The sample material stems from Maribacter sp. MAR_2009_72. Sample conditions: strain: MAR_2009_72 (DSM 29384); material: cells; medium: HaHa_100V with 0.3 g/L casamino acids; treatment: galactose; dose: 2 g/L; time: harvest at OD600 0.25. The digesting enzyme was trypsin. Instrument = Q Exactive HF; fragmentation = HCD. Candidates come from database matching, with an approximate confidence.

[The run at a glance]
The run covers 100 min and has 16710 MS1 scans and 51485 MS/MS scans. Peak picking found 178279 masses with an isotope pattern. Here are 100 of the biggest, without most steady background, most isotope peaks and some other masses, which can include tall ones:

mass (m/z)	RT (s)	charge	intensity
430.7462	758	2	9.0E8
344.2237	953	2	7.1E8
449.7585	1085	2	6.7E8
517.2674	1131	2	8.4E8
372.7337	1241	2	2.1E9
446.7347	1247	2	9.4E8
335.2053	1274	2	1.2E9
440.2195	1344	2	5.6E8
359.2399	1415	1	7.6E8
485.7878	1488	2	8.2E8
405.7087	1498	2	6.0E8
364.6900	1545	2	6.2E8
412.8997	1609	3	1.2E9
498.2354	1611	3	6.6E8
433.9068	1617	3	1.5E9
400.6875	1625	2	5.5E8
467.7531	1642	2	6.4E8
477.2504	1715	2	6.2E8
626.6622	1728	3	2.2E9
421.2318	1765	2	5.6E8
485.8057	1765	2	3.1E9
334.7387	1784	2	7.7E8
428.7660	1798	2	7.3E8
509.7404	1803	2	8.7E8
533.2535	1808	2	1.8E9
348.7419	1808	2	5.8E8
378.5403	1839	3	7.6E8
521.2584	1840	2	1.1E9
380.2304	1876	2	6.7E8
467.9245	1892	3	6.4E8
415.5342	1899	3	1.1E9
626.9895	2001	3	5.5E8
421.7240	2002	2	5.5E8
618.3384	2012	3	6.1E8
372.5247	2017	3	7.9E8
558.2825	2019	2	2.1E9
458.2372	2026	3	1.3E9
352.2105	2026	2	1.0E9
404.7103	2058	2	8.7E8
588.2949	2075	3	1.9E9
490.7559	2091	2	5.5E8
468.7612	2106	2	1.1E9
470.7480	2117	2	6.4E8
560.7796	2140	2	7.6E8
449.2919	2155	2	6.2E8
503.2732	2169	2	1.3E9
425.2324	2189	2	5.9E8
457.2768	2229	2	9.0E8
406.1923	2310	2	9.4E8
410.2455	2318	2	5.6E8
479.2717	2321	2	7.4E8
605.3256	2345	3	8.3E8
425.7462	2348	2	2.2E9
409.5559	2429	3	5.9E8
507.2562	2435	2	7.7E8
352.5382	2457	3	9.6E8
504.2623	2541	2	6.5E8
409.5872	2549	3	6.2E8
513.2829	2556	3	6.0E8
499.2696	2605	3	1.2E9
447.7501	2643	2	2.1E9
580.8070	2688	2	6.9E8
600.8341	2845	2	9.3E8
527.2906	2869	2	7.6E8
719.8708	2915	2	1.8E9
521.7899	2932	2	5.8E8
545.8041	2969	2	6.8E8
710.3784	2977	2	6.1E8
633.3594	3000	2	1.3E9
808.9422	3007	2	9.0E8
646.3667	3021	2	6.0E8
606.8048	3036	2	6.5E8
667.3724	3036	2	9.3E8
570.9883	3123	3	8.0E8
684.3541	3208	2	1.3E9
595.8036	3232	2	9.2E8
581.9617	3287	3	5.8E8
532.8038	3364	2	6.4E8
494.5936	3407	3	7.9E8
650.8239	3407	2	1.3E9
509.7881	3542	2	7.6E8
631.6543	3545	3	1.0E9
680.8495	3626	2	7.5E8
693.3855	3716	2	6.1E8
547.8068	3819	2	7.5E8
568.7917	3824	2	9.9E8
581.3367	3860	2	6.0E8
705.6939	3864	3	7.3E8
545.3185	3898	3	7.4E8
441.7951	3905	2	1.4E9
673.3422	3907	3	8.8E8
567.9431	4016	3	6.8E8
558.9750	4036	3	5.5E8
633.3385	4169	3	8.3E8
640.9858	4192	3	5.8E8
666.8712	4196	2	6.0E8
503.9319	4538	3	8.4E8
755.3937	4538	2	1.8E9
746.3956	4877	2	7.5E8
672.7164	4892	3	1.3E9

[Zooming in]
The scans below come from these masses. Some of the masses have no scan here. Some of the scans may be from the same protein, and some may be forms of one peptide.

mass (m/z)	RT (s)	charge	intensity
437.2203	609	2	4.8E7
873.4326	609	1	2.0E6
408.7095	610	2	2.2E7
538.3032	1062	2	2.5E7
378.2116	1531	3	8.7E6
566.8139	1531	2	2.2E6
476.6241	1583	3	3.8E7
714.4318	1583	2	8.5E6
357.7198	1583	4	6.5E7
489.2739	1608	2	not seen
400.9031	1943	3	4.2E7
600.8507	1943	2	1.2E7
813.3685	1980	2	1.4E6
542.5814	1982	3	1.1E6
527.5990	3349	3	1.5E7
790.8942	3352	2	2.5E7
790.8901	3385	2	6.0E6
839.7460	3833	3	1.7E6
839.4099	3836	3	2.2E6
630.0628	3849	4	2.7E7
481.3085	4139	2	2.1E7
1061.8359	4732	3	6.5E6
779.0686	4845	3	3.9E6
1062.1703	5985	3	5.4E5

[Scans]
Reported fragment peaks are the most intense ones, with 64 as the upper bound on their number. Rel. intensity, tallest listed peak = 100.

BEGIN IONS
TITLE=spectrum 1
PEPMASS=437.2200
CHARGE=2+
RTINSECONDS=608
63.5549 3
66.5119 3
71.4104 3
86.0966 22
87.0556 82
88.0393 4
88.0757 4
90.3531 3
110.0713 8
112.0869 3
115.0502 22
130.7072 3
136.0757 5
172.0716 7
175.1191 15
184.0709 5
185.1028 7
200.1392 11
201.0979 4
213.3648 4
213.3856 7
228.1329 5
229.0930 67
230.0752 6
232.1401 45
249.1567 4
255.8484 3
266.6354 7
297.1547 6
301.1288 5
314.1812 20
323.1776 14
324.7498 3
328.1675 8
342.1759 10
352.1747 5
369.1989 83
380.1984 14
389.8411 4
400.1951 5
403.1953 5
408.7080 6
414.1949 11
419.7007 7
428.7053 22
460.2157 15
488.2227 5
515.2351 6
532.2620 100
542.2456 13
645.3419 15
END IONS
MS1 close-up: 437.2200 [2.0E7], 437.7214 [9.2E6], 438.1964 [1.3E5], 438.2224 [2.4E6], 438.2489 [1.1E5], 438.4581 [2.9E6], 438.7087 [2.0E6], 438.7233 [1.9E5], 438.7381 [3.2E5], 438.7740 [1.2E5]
Fragment ions: 532.2620 y4, 369.1989 y3, 87.0556 a2, 229.0930 b3, 232.1401 y2, 428.7053 precursor-NH3²⁺, 115.0502 b2, 86.0966 imm(L/I), 314.1812 a4, 645.3419 y5, 175.1191 y1, 323.1776 y5²⁺, 380.1984 y6²⁺, 200.1392 int NL-CO, 342.1759 b4, 110.0713 imm(H), 266.6354 y4²⁺, 172.0716 int GN, 515.2351 y4-NH3, 408.7080 y7²⁺, 400.1951 y7-NH3²⁺, 301.1288 int YH, 352.1747 y3-NH3, 136.0757 imm(Y), 228.1329 int NL, 201.0979 a3, 112.0869 imm(R-NH3)
Best hit: GGNLYHGR, high, 99%
Source protein: Large ribosomal subunit protein uL18 (rplR, A0A1H4NB40, Maribacter dokdonensis)

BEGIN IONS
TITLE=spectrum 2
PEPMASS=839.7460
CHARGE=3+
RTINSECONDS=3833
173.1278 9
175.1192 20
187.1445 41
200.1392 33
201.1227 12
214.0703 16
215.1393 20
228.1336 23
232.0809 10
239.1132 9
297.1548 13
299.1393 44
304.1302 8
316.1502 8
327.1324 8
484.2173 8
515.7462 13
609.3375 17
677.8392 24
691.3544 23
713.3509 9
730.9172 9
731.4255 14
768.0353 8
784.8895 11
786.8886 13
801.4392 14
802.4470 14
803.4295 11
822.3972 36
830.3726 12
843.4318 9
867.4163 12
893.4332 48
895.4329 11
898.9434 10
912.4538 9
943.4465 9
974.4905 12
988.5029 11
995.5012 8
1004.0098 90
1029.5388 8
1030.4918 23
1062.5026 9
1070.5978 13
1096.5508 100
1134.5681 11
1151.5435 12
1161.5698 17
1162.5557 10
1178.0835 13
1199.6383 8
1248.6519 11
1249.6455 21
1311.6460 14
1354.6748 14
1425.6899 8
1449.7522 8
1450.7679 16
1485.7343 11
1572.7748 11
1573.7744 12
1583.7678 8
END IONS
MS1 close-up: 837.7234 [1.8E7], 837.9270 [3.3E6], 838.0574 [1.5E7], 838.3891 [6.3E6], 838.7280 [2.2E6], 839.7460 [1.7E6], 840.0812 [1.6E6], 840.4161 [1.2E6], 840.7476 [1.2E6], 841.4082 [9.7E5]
Fragment ions: 893.4332 y8, 187.1445 a2, 822.3972 y7, 677.8392 y12²⁺, 1030.4918 y9, 691.3544 y6, 175.1192 y1, 215.1393 b2, 1161.5698 b10, 1354.6748 y12, 515.7462 y9²⁺, 786.8886 y14²⁺, 830.3726 b7, 1573.7744 y14 isotope, 1485.7343 b13, 1572.7748 y14, 1162.5557 b21-NH3²⁺, 843.4318 y15²⁺, 713.3509 y13²⁺, 943.4465 b8, 1425.6899 y13
Best hit: TIYEDAHIFAPNLHAMGLMTNR as its M+2 isotope, fairly high, 90%
Source protein: Deoxyadenosine/deoxycytidine kinase (SAMN05192540_0417, A0A1H4JJQ9, Maribacter dokdonensis)

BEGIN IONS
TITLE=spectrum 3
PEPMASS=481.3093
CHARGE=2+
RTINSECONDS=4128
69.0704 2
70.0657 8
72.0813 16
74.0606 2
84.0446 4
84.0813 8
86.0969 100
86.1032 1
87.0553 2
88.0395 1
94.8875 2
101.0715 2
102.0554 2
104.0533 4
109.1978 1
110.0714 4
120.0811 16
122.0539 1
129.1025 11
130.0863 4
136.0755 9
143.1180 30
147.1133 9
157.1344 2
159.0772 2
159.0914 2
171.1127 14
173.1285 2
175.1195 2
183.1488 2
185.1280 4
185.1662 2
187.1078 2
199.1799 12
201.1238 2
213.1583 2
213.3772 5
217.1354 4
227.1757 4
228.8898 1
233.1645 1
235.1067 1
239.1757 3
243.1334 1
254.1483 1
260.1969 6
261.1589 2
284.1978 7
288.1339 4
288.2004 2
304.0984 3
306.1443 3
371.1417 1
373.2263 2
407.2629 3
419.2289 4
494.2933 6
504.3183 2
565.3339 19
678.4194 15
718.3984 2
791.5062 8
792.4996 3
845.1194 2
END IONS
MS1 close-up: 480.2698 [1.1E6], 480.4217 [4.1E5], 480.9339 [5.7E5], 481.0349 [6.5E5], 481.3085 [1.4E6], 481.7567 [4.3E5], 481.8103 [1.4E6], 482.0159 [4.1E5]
Fragment ions: 86.0969 imm(L/I), 143.1180 a2, 565.3339 y5, 120.0811 imm(F), 678.4194 y6, 171.1127 b2, 199.1799 int LL-CO, 129.1025 y1-H2O, 147.1133 y1, 84.0813 imm(K-NH3), 791.5062 y7, 284.1978 b3, 260.1969 y2, 494.2933 y4, 130.0863 y1-NH3, 288.1339 int ASF-H2O, 419.2289 int LASF, 227.1757 int LL, 185.1280 int LA, 306.1443 int ASF, 407.2629 y3, 157.1344 int LA-CO, 261.1589 int FL, 159.0772 int AS, 233.1645 int FL-CO, 235.1067 int SF
Best hit: GLLLASFLK, high, 99%
Source protein: Solute:Na+ symporter, SSS family (SAMN05192545_3839, A0ABY0V026, Maribacter dokdonensis)

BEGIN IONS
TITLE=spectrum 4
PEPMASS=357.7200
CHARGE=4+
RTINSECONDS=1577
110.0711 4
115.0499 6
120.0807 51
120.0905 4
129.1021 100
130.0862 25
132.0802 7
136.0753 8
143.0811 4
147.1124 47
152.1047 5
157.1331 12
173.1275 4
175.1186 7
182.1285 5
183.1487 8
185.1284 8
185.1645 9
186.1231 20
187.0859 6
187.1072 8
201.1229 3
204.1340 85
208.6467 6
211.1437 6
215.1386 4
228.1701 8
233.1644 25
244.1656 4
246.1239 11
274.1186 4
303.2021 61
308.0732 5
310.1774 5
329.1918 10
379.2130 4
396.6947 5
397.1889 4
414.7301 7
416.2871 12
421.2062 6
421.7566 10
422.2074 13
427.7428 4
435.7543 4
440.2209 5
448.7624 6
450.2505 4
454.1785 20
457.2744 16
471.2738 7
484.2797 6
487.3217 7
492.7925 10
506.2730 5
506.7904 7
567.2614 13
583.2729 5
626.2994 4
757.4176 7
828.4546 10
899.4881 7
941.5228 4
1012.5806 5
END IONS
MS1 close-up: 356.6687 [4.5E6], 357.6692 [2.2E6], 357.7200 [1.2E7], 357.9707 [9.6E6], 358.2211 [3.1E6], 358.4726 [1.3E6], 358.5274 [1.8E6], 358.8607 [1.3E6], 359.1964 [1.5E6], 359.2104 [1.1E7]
Fragment ions: 129.1021 y1-H2O, 204.1340 y2, 303.2021 y3, 147.1124 y1, 130.0862 y1-NH3, 186.1231 y2-H2O, 416.2871 y4, 187.1072 y2-NH3, 228.1701 b2, 487.3217 y5, 757.4176 b7, 506.7904 b10²⁺, 471.2738 b9²⁺, 211.1437 b2-NH3, 208.6467 y4²⁺, 152.1047 y3²⁺, 1012.5806 b10, 379.2130 b7²⁺, 435.7543 b8²⁺, 244.1656 y5²⁺
Best hit: VKGNKTEIAALVGK, high, 99%
Source protein: Large ribosomal subunit protein uL18 (rplR, A0A1H4NB40, Maribacter dokdonensis)

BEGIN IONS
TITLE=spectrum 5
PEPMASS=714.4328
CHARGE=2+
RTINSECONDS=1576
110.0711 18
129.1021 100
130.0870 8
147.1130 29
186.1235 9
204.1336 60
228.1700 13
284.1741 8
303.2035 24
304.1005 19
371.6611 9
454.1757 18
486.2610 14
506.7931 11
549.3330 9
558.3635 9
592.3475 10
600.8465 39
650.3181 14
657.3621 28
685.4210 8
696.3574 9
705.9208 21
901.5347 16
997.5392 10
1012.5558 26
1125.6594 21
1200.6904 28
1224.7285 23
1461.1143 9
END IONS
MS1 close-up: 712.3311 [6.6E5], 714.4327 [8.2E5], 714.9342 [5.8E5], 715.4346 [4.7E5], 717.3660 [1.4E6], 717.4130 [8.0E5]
The same neutral mass as scan 4, in a different charge state and at about the same time. Recurring here: that scan's b2, b10²⁺, y1, y2 and y3.
Fragment ions: 129.1021 y1-H2O, 204.1336 y2, 600.8465 y12²⁺, 147.1130 y1, 1200.6904 y12, 303.2035 y3, 1224.7285 b12, 1125.6594 b11, 705.9208 precursor-NH3²⁺, 901.5347 y9, 228.1700 b2, 506.7931 b10²⁺, 558.3635 y6, 186.1235 y2-H2O, 130.0870 y1-NH3
Best hit: VKGNKTEIAALVGK, high, 99%
Source protein: Large ribosomal subunit protein uL18 (rplR, A0A1H4NB40, Maribacter dokdonensis)

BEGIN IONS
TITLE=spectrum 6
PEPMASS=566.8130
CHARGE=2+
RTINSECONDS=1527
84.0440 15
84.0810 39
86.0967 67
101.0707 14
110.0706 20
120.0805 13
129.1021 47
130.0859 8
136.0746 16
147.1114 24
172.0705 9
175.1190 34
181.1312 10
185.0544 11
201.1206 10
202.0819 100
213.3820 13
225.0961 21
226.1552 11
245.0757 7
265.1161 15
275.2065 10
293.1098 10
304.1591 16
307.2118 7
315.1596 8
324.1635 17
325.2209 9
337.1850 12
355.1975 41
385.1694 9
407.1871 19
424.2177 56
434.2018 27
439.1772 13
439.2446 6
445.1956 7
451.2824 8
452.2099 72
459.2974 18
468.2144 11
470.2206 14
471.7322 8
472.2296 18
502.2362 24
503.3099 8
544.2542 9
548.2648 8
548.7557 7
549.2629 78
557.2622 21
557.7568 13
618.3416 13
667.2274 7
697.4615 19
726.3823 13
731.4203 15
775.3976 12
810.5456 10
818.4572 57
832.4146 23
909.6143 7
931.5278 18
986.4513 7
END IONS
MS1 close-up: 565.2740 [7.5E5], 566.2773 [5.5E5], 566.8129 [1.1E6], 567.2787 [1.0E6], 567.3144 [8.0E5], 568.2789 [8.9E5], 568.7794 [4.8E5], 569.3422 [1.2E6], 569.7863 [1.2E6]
Fragment ions: 202.0819 b2, 86.0967 imm(L/I), 818.4572 y7, 129.1021 y1-H2O, 84.0810 imm(K-NH3), 147.1114 y1, 931.5278 y8, 731.4203 y6, 84.0440 imm(E-H2O), 618.3416 y5, 185.0544 b2-NH3, 275.2065 y2, 385.1694 b4-NH3, 315.1596 b3, 503.3099 y4, 130.0859 y1-NH3
Best hit: SNISIDEVKK, high, 99%

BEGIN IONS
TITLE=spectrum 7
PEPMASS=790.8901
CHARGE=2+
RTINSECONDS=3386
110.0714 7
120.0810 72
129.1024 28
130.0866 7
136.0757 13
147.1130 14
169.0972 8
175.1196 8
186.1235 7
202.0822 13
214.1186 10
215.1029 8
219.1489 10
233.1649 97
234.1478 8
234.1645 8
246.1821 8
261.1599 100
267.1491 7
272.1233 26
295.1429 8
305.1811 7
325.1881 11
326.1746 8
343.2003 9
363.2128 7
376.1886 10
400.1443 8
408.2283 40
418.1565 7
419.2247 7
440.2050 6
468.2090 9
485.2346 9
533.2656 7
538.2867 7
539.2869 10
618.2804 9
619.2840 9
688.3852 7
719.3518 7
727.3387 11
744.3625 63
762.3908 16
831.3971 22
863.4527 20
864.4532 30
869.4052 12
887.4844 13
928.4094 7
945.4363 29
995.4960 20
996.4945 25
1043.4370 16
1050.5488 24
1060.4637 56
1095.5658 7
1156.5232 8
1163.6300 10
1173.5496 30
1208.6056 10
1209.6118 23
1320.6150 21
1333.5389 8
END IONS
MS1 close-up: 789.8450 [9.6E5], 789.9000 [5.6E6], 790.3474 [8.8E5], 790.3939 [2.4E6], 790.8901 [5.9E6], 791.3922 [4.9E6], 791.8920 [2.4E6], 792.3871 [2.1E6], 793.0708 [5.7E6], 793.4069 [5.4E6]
Fragment ions: 129.1024 y1-H2O, 1050.5488 y9, 147.1130 y1, 202.0822 b2, 136.0757 imm(Y), 887.4844 y8, 1163.6300 y10, 343.2003 y3-H2O, 246.1821 y2, 400.1443 b4-H2O, 130.0866 y1-NH3, 418.1565 b4, 688.3852 y6
Best hit: SNSEIYAQVIDDVK, fairly high, 90%
Source protein: Large ribosomal subunit protein uL18 (rplR, A0A1H4NB40, Maribacter dokdonensis)

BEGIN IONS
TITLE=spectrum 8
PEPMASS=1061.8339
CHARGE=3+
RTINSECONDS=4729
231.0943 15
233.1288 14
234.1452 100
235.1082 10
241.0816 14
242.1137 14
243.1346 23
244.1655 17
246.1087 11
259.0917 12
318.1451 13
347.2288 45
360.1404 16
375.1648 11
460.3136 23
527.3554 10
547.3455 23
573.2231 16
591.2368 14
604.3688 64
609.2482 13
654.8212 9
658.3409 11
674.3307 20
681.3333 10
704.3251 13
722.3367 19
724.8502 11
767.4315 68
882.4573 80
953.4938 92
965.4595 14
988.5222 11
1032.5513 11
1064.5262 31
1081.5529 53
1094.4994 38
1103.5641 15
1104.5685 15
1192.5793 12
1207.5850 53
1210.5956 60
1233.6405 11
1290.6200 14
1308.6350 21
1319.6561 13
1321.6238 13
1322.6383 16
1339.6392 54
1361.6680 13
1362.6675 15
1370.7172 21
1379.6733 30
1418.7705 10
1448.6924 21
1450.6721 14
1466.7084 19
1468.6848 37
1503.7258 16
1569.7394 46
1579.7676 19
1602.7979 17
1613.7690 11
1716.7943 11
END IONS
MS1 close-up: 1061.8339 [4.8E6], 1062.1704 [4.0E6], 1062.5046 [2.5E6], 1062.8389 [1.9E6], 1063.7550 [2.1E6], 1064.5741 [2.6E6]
Fragment ions: 234.1452 y2, 953.4938 y9, 882.4573 y8, 767.4315 y7, 604.3688 y6, 1210.5956 y11, 1339.6392 y12, 1081.5529 y10, 1207.5850 b11, 1569.7394 y14, 347.2288 y3, 1094.4994 b10, 1468.6848 y13, 1064.5262 y10-NH3, 1379.6733 b13, 460.3136 y4, 547.3455 y5, 243.1346 int EI, 1448.6924 b14-H2O, 1308.6350 b12, 1466.7084 b14, 722.3367 b7, 1322.6383 y12-H2O isotope, 360.1404 int TEE, 1362.6675 b13-H2O isotope, 241.0816 int EE-H2O, 1290.6200 b12-H2O, 1450.6721 y13-H2O, 591.2368 b6-H2O, 965.4595 b9, 704.3251 b7-H2O, 1361.6680 b13-H2O, 609.2482 b6, 1321.6238 y12-H2O, 1192.5793 y11-H2O, 259.0917 int EE, 1716.7943 y15, 724.8502 b14-H2O²⁺, 1613.7690 b15, 246.1087 b3, 375.1648 b4-H2O, 681.3333 b13-H2O²⁺, 235.1082 int SF, 654.8212 b12²⁺
Best hit: SASFSEIKDEITASFTEEEQADYGSLISK as its M+1 isotope, high, 99%

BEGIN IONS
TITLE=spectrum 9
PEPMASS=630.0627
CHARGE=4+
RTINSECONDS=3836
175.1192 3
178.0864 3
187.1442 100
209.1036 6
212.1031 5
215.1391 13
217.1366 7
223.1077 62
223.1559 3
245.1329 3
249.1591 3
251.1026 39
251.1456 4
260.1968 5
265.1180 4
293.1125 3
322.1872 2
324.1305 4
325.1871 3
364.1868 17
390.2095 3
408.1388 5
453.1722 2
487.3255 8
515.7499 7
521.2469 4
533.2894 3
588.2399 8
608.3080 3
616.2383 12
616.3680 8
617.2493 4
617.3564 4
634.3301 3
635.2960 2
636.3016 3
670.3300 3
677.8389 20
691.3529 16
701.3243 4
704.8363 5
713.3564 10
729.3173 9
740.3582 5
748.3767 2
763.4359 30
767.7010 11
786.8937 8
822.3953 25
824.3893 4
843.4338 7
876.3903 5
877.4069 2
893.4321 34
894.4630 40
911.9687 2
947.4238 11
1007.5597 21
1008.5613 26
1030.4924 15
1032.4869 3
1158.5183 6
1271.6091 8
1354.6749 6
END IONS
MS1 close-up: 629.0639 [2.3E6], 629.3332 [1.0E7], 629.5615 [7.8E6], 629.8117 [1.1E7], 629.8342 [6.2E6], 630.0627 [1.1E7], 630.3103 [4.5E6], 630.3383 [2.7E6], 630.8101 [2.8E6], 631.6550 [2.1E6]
Fragment ions: 187.1442 a2, 893.4321 y8, 822.3953 y7, 677.8389 y12²⁺, 691.3529 y6, 1030.4924 y9, 215.1391 b2, 767.7010 y20³⁺, 713.3564 y13²⁺, 786.8937 y14²⁺, 843.4338 y15²⁺, 515.7499 y9²⁺, 217.1366 int LM-CO, 209.1036 int AH, 1354.6749 y12, 212.1031 int PN, 704.8363 y13-NH3²⁺, 408.1388 int YED, 521.2469 y4, 265.1180 int YE-CO, 324.1305 int DAH, 175.1192 y1, 608.3080 y16³⁺, 293.1125 int YE, 670.3300 y18³⁺, 245.1329 int LM, 325.1871 int PNL, 634.3301 y5, 390.2095 y3, 911.9687 y16²⁺, 322.1872 int AHI, 453.1722 int EDAH
Best hit: TIYEDAHIFAPNLHAMGLMTNR as its M+2 isotope, high, 99%
Source protein: Deoxyadenosine/deoxycytidine kinase (SAMN05192540_0417, A0A1H4JJQ9, Maribacter dokdonensis)

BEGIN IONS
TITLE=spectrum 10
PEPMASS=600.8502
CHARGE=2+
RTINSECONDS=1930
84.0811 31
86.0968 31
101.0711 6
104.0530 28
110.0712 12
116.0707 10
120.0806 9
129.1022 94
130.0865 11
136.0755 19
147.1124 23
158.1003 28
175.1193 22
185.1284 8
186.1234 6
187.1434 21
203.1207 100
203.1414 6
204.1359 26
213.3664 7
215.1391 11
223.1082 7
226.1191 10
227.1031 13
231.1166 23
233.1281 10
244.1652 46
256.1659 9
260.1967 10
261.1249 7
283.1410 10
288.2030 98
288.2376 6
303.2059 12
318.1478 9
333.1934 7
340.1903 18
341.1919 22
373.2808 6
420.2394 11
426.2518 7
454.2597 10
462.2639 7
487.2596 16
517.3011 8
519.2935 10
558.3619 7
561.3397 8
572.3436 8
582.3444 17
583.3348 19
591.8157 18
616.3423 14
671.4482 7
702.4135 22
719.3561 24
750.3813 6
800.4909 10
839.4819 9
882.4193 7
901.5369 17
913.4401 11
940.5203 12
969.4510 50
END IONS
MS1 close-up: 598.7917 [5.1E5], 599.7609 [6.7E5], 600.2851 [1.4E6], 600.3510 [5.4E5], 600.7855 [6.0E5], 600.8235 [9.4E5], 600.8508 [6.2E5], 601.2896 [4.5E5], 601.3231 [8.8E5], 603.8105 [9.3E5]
Compared with scan 4, this peptide measures about 227.17 Da lighter. Recurring here: that scan's y1, y2 and y3.
Fragment ions: 129.1022 y1-H2O, 86.0968 imm(L/I), 84.0811 imm(K-NH3), 204.1359 y2, 147.1124 y1, 901.5369 y9, 303.2059 y3, 130.0865 y1-NH3, 519.2935 b11-NH3²⁺, 283.1410 b3-NH3, 800.4909 y8, 572.3436 y11²⁺, 558.3619 y6, 671.4482 y7, 186.1234 y2-H2O
Best hit: GNKTEIAALVGK, fairly high, 90%
Source protein: Large ribosomal subunit protein uL18 (rplR, A0A1H4NB40, Maribacter dokdonensis)
Probably mixed in: MVSYSDEQIK/2 at m/z 600.29, with 231.1166 b2, 260.1967 y2, 318.1478 b3, 517.3011 y4, 719.3561 y6, 882.4193 y7, 969.4510 y8

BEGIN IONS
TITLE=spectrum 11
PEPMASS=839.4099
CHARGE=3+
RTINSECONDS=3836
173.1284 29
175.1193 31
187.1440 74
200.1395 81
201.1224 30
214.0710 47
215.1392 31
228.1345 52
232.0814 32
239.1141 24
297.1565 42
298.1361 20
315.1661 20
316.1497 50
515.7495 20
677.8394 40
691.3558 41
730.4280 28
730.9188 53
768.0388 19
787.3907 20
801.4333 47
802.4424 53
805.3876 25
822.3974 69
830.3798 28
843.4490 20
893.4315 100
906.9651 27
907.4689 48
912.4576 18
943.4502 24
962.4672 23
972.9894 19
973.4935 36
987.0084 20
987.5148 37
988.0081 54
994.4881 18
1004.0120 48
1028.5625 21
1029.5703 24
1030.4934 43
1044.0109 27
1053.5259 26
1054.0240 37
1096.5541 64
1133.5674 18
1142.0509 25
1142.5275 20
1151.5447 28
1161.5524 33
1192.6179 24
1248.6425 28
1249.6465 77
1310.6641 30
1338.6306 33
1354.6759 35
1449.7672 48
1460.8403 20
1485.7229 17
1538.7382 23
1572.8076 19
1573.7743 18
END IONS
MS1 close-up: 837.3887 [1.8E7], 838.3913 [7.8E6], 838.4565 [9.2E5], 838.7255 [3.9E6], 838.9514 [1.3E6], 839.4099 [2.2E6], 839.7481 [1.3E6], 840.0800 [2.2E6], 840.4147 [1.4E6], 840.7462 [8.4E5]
Fragment ions: 893.4315 y8, 187.1440 a2, 822.3974 y7, 1030.4934 y9, 691.3558 y6, 677.8394 y12²⁺, 1354.6759 y12, 1161.5524 b10, 175.1193 y1, 215.1392 b2, 830.3798 b7, 1142.0509 y20-H2O²⁺, 943.4502 b8, 1142.5275 y20-NH3²⁺, 515.7495 y9²⁺, 1133.5674 a10, 1485.7229 b13
Best hit: TIYEDAHIFAPNLHAMGLMTNR as its M+1 isotope, medium, 65% / TIYEDAHIFAPN[+0.9840]LHAMGLMTNR, very low, 25%
Source protein: Deoxyadenosine/deoxycytidine kinase (SAMN05192540_0417, A0A1H4JJQ9, Maribacter dokdonensis)

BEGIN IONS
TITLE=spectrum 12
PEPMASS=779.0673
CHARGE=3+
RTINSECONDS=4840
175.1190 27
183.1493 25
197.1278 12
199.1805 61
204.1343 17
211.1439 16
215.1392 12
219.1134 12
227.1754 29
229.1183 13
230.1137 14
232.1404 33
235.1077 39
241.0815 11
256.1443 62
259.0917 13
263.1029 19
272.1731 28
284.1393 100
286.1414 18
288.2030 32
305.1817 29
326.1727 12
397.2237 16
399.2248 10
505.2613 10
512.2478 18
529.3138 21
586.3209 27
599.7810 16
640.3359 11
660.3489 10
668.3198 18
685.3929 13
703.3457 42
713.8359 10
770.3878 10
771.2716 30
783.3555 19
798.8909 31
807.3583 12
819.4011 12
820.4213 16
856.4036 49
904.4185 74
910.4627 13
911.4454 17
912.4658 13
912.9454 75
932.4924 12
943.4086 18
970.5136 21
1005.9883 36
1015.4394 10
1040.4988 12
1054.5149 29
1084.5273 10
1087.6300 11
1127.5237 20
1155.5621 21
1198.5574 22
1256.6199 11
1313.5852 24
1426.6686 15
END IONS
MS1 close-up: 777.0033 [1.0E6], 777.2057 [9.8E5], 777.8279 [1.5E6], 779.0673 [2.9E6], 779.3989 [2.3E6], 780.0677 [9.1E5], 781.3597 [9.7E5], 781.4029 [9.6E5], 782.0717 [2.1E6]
Fragment ions: 1040.4988 b10, 819.4011 y14²⁺, 215.1392 a2
Best hit: ELGLDAVNPMQTDLVDYVKSK, low, 45%
Source protein: 2-desacetyl-2-hydroxyethyl bacteriochlorophyllide A dehydrogenase (SAMN05192545_0782, A0ABY0U5L7, Maribacter dokdonensis), if the peptide is right

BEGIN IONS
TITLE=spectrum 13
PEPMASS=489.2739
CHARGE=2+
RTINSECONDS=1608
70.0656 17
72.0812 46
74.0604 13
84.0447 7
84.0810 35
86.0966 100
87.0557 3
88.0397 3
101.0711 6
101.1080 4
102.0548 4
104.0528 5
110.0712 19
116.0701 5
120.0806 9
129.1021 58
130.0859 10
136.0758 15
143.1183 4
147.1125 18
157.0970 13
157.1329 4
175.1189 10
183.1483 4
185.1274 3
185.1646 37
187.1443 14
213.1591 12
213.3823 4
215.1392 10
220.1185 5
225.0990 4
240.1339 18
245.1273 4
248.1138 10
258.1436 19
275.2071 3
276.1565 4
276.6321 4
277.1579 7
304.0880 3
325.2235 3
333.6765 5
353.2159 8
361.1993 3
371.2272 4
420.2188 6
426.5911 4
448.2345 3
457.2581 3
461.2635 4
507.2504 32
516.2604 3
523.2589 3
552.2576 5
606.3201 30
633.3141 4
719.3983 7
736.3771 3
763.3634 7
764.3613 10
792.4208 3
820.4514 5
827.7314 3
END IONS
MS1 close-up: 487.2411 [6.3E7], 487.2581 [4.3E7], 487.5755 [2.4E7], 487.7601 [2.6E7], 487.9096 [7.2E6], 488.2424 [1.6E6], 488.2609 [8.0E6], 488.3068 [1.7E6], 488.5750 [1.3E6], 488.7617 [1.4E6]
Fragment ions: 86.0966 imm(L/I), 129.1021 a2, 72.0812 imm(V), 185.1646 int LV-CO, 507.2504 y5, 606.3201 y6, 258.1436 b3, 240.1339 b3-H2O, 187.1443 int TL-CO, 157.0970 b2, 74.0604 imm(T), 213.1591 int LV, 175.1189 y1, 215.1392 int TL, 353.2159 b4-H2O, 719.3983 y7, 420.2188 y4, 820.4514 y8, 371.2272 b4, 245.1273 y2-NH3
Best hit: GVTLVSASSR as its M+1 isotope, high, 99%
Source protein: Large ribosomal subunit protein uL18 (rplR, A0A1H4NB40, Maribacter dokdonensis)

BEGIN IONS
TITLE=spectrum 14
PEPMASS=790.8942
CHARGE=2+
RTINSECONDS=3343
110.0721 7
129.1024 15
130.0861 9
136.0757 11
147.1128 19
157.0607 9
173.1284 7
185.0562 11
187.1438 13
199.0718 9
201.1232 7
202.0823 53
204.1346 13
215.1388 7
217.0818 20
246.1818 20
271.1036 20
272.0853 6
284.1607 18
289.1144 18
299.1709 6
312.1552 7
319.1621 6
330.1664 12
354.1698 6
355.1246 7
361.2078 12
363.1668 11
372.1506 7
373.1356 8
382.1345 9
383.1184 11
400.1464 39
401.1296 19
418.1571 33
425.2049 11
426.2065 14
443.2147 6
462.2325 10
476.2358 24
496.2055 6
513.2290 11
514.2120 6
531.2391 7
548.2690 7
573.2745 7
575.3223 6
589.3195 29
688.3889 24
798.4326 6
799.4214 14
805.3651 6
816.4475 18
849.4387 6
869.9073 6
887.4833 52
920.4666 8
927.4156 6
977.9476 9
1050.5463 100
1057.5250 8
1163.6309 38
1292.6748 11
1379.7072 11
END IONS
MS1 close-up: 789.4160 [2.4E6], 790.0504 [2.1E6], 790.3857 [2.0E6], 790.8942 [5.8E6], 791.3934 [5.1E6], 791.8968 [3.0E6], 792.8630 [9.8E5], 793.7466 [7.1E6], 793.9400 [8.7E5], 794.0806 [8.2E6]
Same precursor as scan 7. Recurring here: that scan's b2, b4, y1, y2, y6, y8, y9 and y10.
Fragment ions: 1050.5463 y9, 202.0823 b2, 887.4833 y8, 400.1464 b4-H2O, 1163.6309 y10, 418.1571 b4, 589.3195 y5, 476.2358 y4, 688.3889 y6, 271.1036 b3-H2O, 246.1818 y2, 217.0818 int SE, 401.1296 b4-NH3, 147.1128 y1, 816.4475 y7, 289.1144 b3, 129.1024 y1-H2O, 799.4214 y7-NH3, 361.2078 y3, 330.1664 int SEI, 185.0562 b2-NH3, 136.0757 imm(Y), 363.1668 int YAQ, 513.2290 b5-H2O, 1379.7072 y12, 1292.6748 y11, 462.2325 int YAQV, 199.0718 int SE-H2O, 130.0861 y1-NH3, 531.2391 b5, 312.1552 int SEI-H2O, 299.1709 int AQV, 443.2147 int VIDD, 272.0853 b3-NH3, 514.2120 b5-NH3, 798.4326 y7-H2O
Best hit: SNSEIYAQVIDDVK, high, 99%
Source protein: Large ribosomal subunit protein uL18 (rplR, A0A1H4NB40, Maribacter dokdonensis)

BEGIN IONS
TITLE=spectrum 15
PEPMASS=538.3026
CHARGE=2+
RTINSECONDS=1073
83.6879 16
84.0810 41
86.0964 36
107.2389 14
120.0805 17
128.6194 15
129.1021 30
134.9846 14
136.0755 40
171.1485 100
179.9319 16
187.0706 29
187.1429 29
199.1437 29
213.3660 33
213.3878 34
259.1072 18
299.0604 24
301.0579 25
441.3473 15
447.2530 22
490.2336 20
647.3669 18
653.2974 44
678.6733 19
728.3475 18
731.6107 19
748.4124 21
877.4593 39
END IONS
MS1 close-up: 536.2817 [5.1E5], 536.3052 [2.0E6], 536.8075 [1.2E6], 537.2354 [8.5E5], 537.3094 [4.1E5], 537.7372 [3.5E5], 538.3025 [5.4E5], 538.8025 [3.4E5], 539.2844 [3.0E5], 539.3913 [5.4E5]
Fragment ions: 171.1485 a2, 84.0810 imm(K-NH3), 877.4593 y8, 129.1021 y1-H2O, 199.1437 b2, 447.2530 y4, 748.4124 y7, 647.3669 y6
Best hit: VVETTVAQTK, fairly high, 90%

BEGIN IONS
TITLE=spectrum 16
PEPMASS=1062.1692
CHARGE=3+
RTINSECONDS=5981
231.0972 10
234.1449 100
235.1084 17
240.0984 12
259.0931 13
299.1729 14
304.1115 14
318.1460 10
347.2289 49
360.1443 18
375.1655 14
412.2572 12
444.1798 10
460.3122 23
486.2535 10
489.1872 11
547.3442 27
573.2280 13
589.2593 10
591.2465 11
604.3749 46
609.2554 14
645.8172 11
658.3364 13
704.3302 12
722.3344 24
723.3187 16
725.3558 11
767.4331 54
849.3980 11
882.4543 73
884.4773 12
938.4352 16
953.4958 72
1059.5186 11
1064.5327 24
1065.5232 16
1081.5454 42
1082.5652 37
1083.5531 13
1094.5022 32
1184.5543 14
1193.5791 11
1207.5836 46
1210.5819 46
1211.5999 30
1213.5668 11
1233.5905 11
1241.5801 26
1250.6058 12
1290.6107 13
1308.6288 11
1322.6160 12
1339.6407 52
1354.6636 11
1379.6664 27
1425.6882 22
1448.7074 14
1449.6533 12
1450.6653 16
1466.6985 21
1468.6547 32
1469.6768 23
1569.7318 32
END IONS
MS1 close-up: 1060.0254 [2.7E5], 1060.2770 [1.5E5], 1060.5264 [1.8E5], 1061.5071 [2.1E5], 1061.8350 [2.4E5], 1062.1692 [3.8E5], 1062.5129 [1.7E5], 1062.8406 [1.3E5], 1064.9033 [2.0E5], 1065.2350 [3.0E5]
Fragment ions: 234.1449 y2, 882.4543 y8, 953.4958 y9, 767.4331 y7, 1339.6407 y12, 347.2289 y3, 1207.5836 b11, 1210.5819 y11, 604.3749 y6, 1081.5454 y10, 1569.7318 y14, 1094.5022 b10, 1379.6664 b13, 547.3442 y5, 722.3344 b7, 1064.5327 y10-NH3, 460.3122 y4, 1466.6985 b14, 235.1084 int SF, 1450.6653 y13-H2O, 609.2554 b6, 375.1655 b4-H2O, 1448.7074 b14-H2O, 1290.6107 b12-H2O, 259.0931 int EE, 704.3302 b7-H2O, 1449.6533 b14-NH3, 1322.6160 y12-NH3, 1308.6288 b12, 1193.5791 y11-NH3, 645.8172 b12-H2O²⁺, 591.2465 b6-H2O, 849.3980 b16-NH3²⁺, 486.2535 int EIKD, 231.0972 int TE
Best hit: SASFSEIKDEITASFTEEEQADYGSLISK as its M+2 isotope, high, 99%

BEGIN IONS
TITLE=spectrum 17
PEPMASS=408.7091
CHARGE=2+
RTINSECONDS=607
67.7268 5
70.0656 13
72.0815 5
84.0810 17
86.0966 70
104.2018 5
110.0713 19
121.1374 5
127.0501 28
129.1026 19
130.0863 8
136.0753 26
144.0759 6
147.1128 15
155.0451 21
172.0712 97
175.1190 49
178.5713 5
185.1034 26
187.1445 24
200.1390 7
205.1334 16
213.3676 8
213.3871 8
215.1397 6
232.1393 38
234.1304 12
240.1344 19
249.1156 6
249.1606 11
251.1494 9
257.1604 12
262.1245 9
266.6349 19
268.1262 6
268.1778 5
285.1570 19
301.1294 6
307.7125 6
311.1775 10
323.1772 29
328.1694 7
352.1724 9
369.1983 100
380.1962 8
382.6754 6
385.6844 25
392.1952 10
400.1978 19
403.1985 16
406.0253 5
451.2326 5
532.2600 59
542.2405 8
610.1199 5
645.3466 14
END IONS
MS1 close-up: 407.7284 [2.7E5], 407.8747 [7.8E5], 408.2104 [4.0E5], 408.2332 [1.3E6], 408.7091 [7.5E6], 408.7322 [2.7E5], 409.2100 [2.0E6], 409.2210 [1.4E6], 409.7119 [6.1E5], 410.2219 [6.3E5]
Compared with scan 1, the neutral mass is about 57.02 Da lighter. The two peak together, so the shorter may have broken off the longer in the ion source. Shared peaks include scan 1's y1, y2, y3, y4, y4²⁺, y5, y5²⁺ and y6²⁺. Shifted by that mass: scan 1's b3 to 172.0712 (b2 here), b4 to 285.1570 (b3 here).
Fragment ions: 369.1983 y3, 172.0712 b2, 86.0966 imm(L/I), 532.2600 y4, 175.1190 y1, 232.1393 y2, 323.1772 y5²⁺, 136.0753 imm(Y), 155.0451 b2-NH3, 285.1570 b3, 110.0713 imm(H), 266.6349 y4²⁺, 400.1978 precursor-NH3²⁺, 645.3466 y5, 257.1604 a3, 352.1724 y3-NH3, 380.1962 y6²⁺, 301.1294 int YH, 144.0759 a2, 268.1262 b3-NH3
Best hit: GNLYHGR, high, 99%
Source protein: Large ribosomal subunit protein uL18 (rplR, A0A1H4NB40, Maribacter dokdonensis)

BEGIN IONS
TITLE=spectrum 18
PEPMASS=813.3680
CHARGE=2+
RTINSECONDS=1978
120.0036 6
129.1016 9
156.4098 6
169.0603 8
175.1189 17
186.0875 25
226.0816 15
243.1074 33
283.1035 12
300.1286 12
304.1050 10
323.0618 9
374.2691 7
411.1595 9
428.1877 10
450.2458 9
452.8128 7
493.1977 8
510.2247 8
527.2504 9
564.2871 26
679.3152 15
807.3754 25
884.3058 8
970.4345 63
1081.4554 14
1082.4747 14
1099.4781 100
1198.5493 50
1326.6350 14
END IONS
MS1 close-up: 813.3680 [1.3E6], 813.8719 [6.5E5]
Fragment ions: 1099.4781 y9, 970.4345 y8, 1198.5493 y10, 243.1074 int QN, 564.2871 y5, 807.3754 y7, 186.0875 b2, 175.1189 y1, 679.3152 y6, 1081.4554 y9-H2O, 283.1035 b3-NH3, 300.1286 b3, 428.1877 b4, 450.2458 y4, 411.1595 b4-NH3, 527.2504 b5, 510.2247 b5-NH3, 169.0603 b2-NH3
Best hit: GQNQVEYQDNGFAR, high, 99%

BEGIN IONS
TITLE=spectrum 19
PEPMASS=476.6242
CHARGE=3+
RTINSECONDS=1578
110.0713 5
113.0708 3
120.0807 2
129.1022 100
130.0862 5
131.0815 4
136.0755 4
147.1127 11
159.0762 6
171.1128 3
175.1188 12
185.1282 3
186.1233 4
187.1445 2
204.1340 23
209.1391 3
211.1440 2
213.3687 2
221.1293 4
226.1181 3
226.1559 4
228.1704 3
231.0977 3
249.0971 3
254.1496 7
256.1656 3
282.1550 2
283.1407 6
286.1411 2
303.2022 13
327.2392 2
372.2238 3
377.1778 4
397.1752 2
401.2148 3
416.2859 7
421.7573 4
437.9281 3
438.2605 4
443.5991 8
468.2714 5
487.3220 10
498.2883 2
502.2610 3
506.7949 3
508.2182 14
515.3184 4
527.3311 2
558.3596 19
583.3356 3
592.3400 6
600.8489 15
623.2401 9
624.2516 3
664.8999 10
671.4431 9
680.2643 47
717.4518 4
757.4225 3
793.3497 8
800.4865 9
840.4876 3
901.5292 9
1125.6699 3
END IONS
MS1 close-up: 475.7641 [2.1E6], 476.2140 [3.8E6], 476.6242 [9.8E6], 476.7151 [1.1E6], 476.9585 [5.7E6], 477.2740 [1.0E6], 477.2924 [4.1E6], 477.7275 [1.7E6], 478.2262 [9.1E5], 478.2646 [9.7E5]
Same neutral mass as scan 4, at another charge and at about the same time. The peaks in common include that scan's b2, b7, b10²⁺, y1, y2, y3, y4 and y5.
Fragment ions: 129.1022 y1-H2O, 204.1340 y2, 558.3596 y6, 600.8489 y12²⁺, 303.2022 y3, 147.1127 y1, 487.3220 y5, 664.8999 y13²⁺, 901.5292 y9, 671.4431 y7, 800.4865 y8, 443.5991 y13³⁺, 416.2859 y4, 592.3400 y12-NH3²⁺, 130.0862 y1-NH3, 186.1233 y2-H2O, 515.3184 y10²⁺, 256.1656 int IAA, 1125.6699 b11, 506.7949 b10²⁺, 228.1704 b2, 757.4225 b7, 401.2148 int GNKT, 211.1440 b2-NH3, 527.3311 b5
Best hit: VKGNKTEIAALVGK, high, 99%
Source protein: Large ribosomal subunit protein uL18 (rplR, A0A1H4NB40, Maribacter dokdonensis)

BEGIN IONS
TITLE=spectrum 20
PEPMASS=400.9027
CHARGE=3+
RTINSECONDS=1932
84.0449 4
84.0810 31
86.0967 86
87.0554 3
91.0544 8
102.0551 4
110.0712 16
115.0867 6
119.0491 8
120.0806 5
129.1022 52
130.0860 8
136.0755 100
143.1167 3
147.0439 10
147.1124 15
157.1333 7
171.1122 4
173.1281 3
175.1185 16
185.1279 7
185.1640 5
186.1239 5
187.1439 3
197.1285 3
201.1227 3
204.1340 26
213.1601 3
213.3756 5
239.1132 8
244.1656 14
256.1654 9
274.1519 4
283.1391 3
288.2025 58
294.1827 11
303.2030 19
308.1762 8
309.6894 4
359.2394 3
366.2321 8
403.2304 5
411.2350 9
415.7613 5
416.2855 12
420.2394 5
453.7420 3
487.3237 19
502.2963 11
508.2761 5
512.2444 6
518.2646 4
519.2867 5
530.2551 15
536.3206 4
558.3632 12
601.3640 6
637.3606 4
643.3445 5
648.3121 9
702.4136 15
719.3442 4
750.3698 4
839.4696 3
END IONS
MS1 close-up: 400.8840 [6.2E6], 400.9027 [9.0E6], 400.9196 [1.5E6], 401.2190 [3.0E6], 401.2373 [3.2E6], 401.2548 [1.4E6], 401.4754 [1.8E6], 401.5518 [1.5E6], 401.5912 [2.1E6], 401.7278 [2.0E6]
The same neutral mass as scan 10, at another charge and at about the same time. Recurring here: scan 10's y1, y2, y3 and y6.
Fragment ions: 86.0967 imm(L/I), 129.1022 y1-H2O, 84.0810 imm(K-NH3), 204.1340 y2, 303.2030 y3, 487.3237 y5, 530.2551 b5, 147.1124 y1, 244.1656 y5²⁺, 558.3632 y6, 416.2855 y4, 256.1654 int IAA, 130.0860 y1-NH3, 512.2444 b5-H2O, 186.1239 y2-H2O, 519.2867 b11-NH3²⁺, 643.3445 b6, 102.0551 imm(E), 84.0449 imm(E-H2O), 87.0554 imm(N), 283.1391 b3-NH3
Best hit: GNKTEIAALVGK, high, 99%
Source protein: Large ribosomal subunit protein uL18 (rplR, A0A1H4NB40, Maribacter dokdonensis)
Probably mixed in: YPTHTVVDLR/3 at m/z 400.88, with 175.1185 y1, 288.2025 y2, 403.2304 y3, 502.2963 y4, 601.3640 y5, 702.4136 y6, 839.4696 y7

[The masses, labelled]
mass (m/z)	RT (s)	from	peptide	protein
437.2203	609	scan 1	GGNLYHGR	rplR
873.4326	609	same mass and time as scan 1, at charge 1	GGNLYHGR	rplR
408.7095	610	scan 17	GNLYHGR	rplR
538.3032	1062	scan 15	VVETTVAQTK	-
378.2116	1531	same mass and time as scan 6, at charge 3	SNISIDEVKK	-
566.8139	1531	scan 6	SNISIDEVKK	-
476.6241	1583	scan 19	VKGNKTEIAALVGK	rplR
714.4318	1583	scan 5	VKGNKTEIAALVGK	rplR
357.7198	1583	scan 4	VKGNKTEIAALVGK	rplR
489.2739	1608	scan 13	GVTLVSASSR as its M+1 isotope	rplR
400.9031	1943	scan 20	GNKTEIAALVGK	rplR
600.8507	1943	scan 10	GNKTEIAALVGK	rplR
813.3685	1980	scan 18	GQNQVEYQDNGFAR	-
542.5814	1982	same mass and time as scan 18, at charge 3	GQNQVEYQDNGFAR	-
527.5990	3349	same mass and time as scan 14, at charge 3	SNSEIYAQVIDDVK	rplR
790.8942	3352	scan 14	SNSEIYAQVIDDVK	rplR
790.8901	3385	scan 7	SNSEIYAQVIDDVK	rplR
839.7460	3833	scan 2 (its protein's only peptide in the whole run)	TIYEDAHIFAPNLHAMGLMTNR as its M+2 isotope	Deoxyadenosine/deoxycytidine kinase (A0A1H4JJQ9) (rests on one peptide)
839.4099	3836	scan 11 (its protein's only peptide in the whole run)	TIYEDAHIFAPNLHAMGLMTNR as its M+1 isotope (uncertain)	Deoxyadenosine/deoxycytidine kinase (A0A1H4JJQ9) (rests on one peptide)
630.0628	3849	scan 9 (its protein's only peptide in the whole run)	TIYEDAHIFAPNLHAMGLMTNR as its M+2 isotope	Deoxyadenosine/deoxycytidine kinase (A0A1H4JJQ9) (rests on one peptide)
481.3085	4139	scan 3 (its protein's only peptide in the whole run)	GLLLASFLK	Solute:Na+ symporter, SSS family (A0ABY0V026) (rests on one peptide)
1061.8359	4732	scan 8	SASFSEIKDEITASFTEEEQADYGSLISK as its M+1 isotope	-
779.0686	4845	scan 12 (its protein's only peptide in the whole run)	ELGLDAVNPMQTDLVDYVKSK (only a guess)	2-desacetyl-2-hydroxyethyl bacteriochlorophyllide A dehydrogenase (A0ABY0U5L7), if the peptide is right (rests on one peptide)
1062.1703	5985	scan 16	SASFSEIKDEITASFTEEEQADYGSLISK as its M+2 isotope	-

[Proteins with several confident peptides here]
- Scans 1, 4, 5, 7, 10, 13, 14, 17, 19 and 20: 6 peptides of Large ribosomal subunit protein uL18 (rplR, A0A1H4NB40, Maribacter dokdonensis). These scans cover residues 34-57, 64-77 and 96-103 of its 118 residues.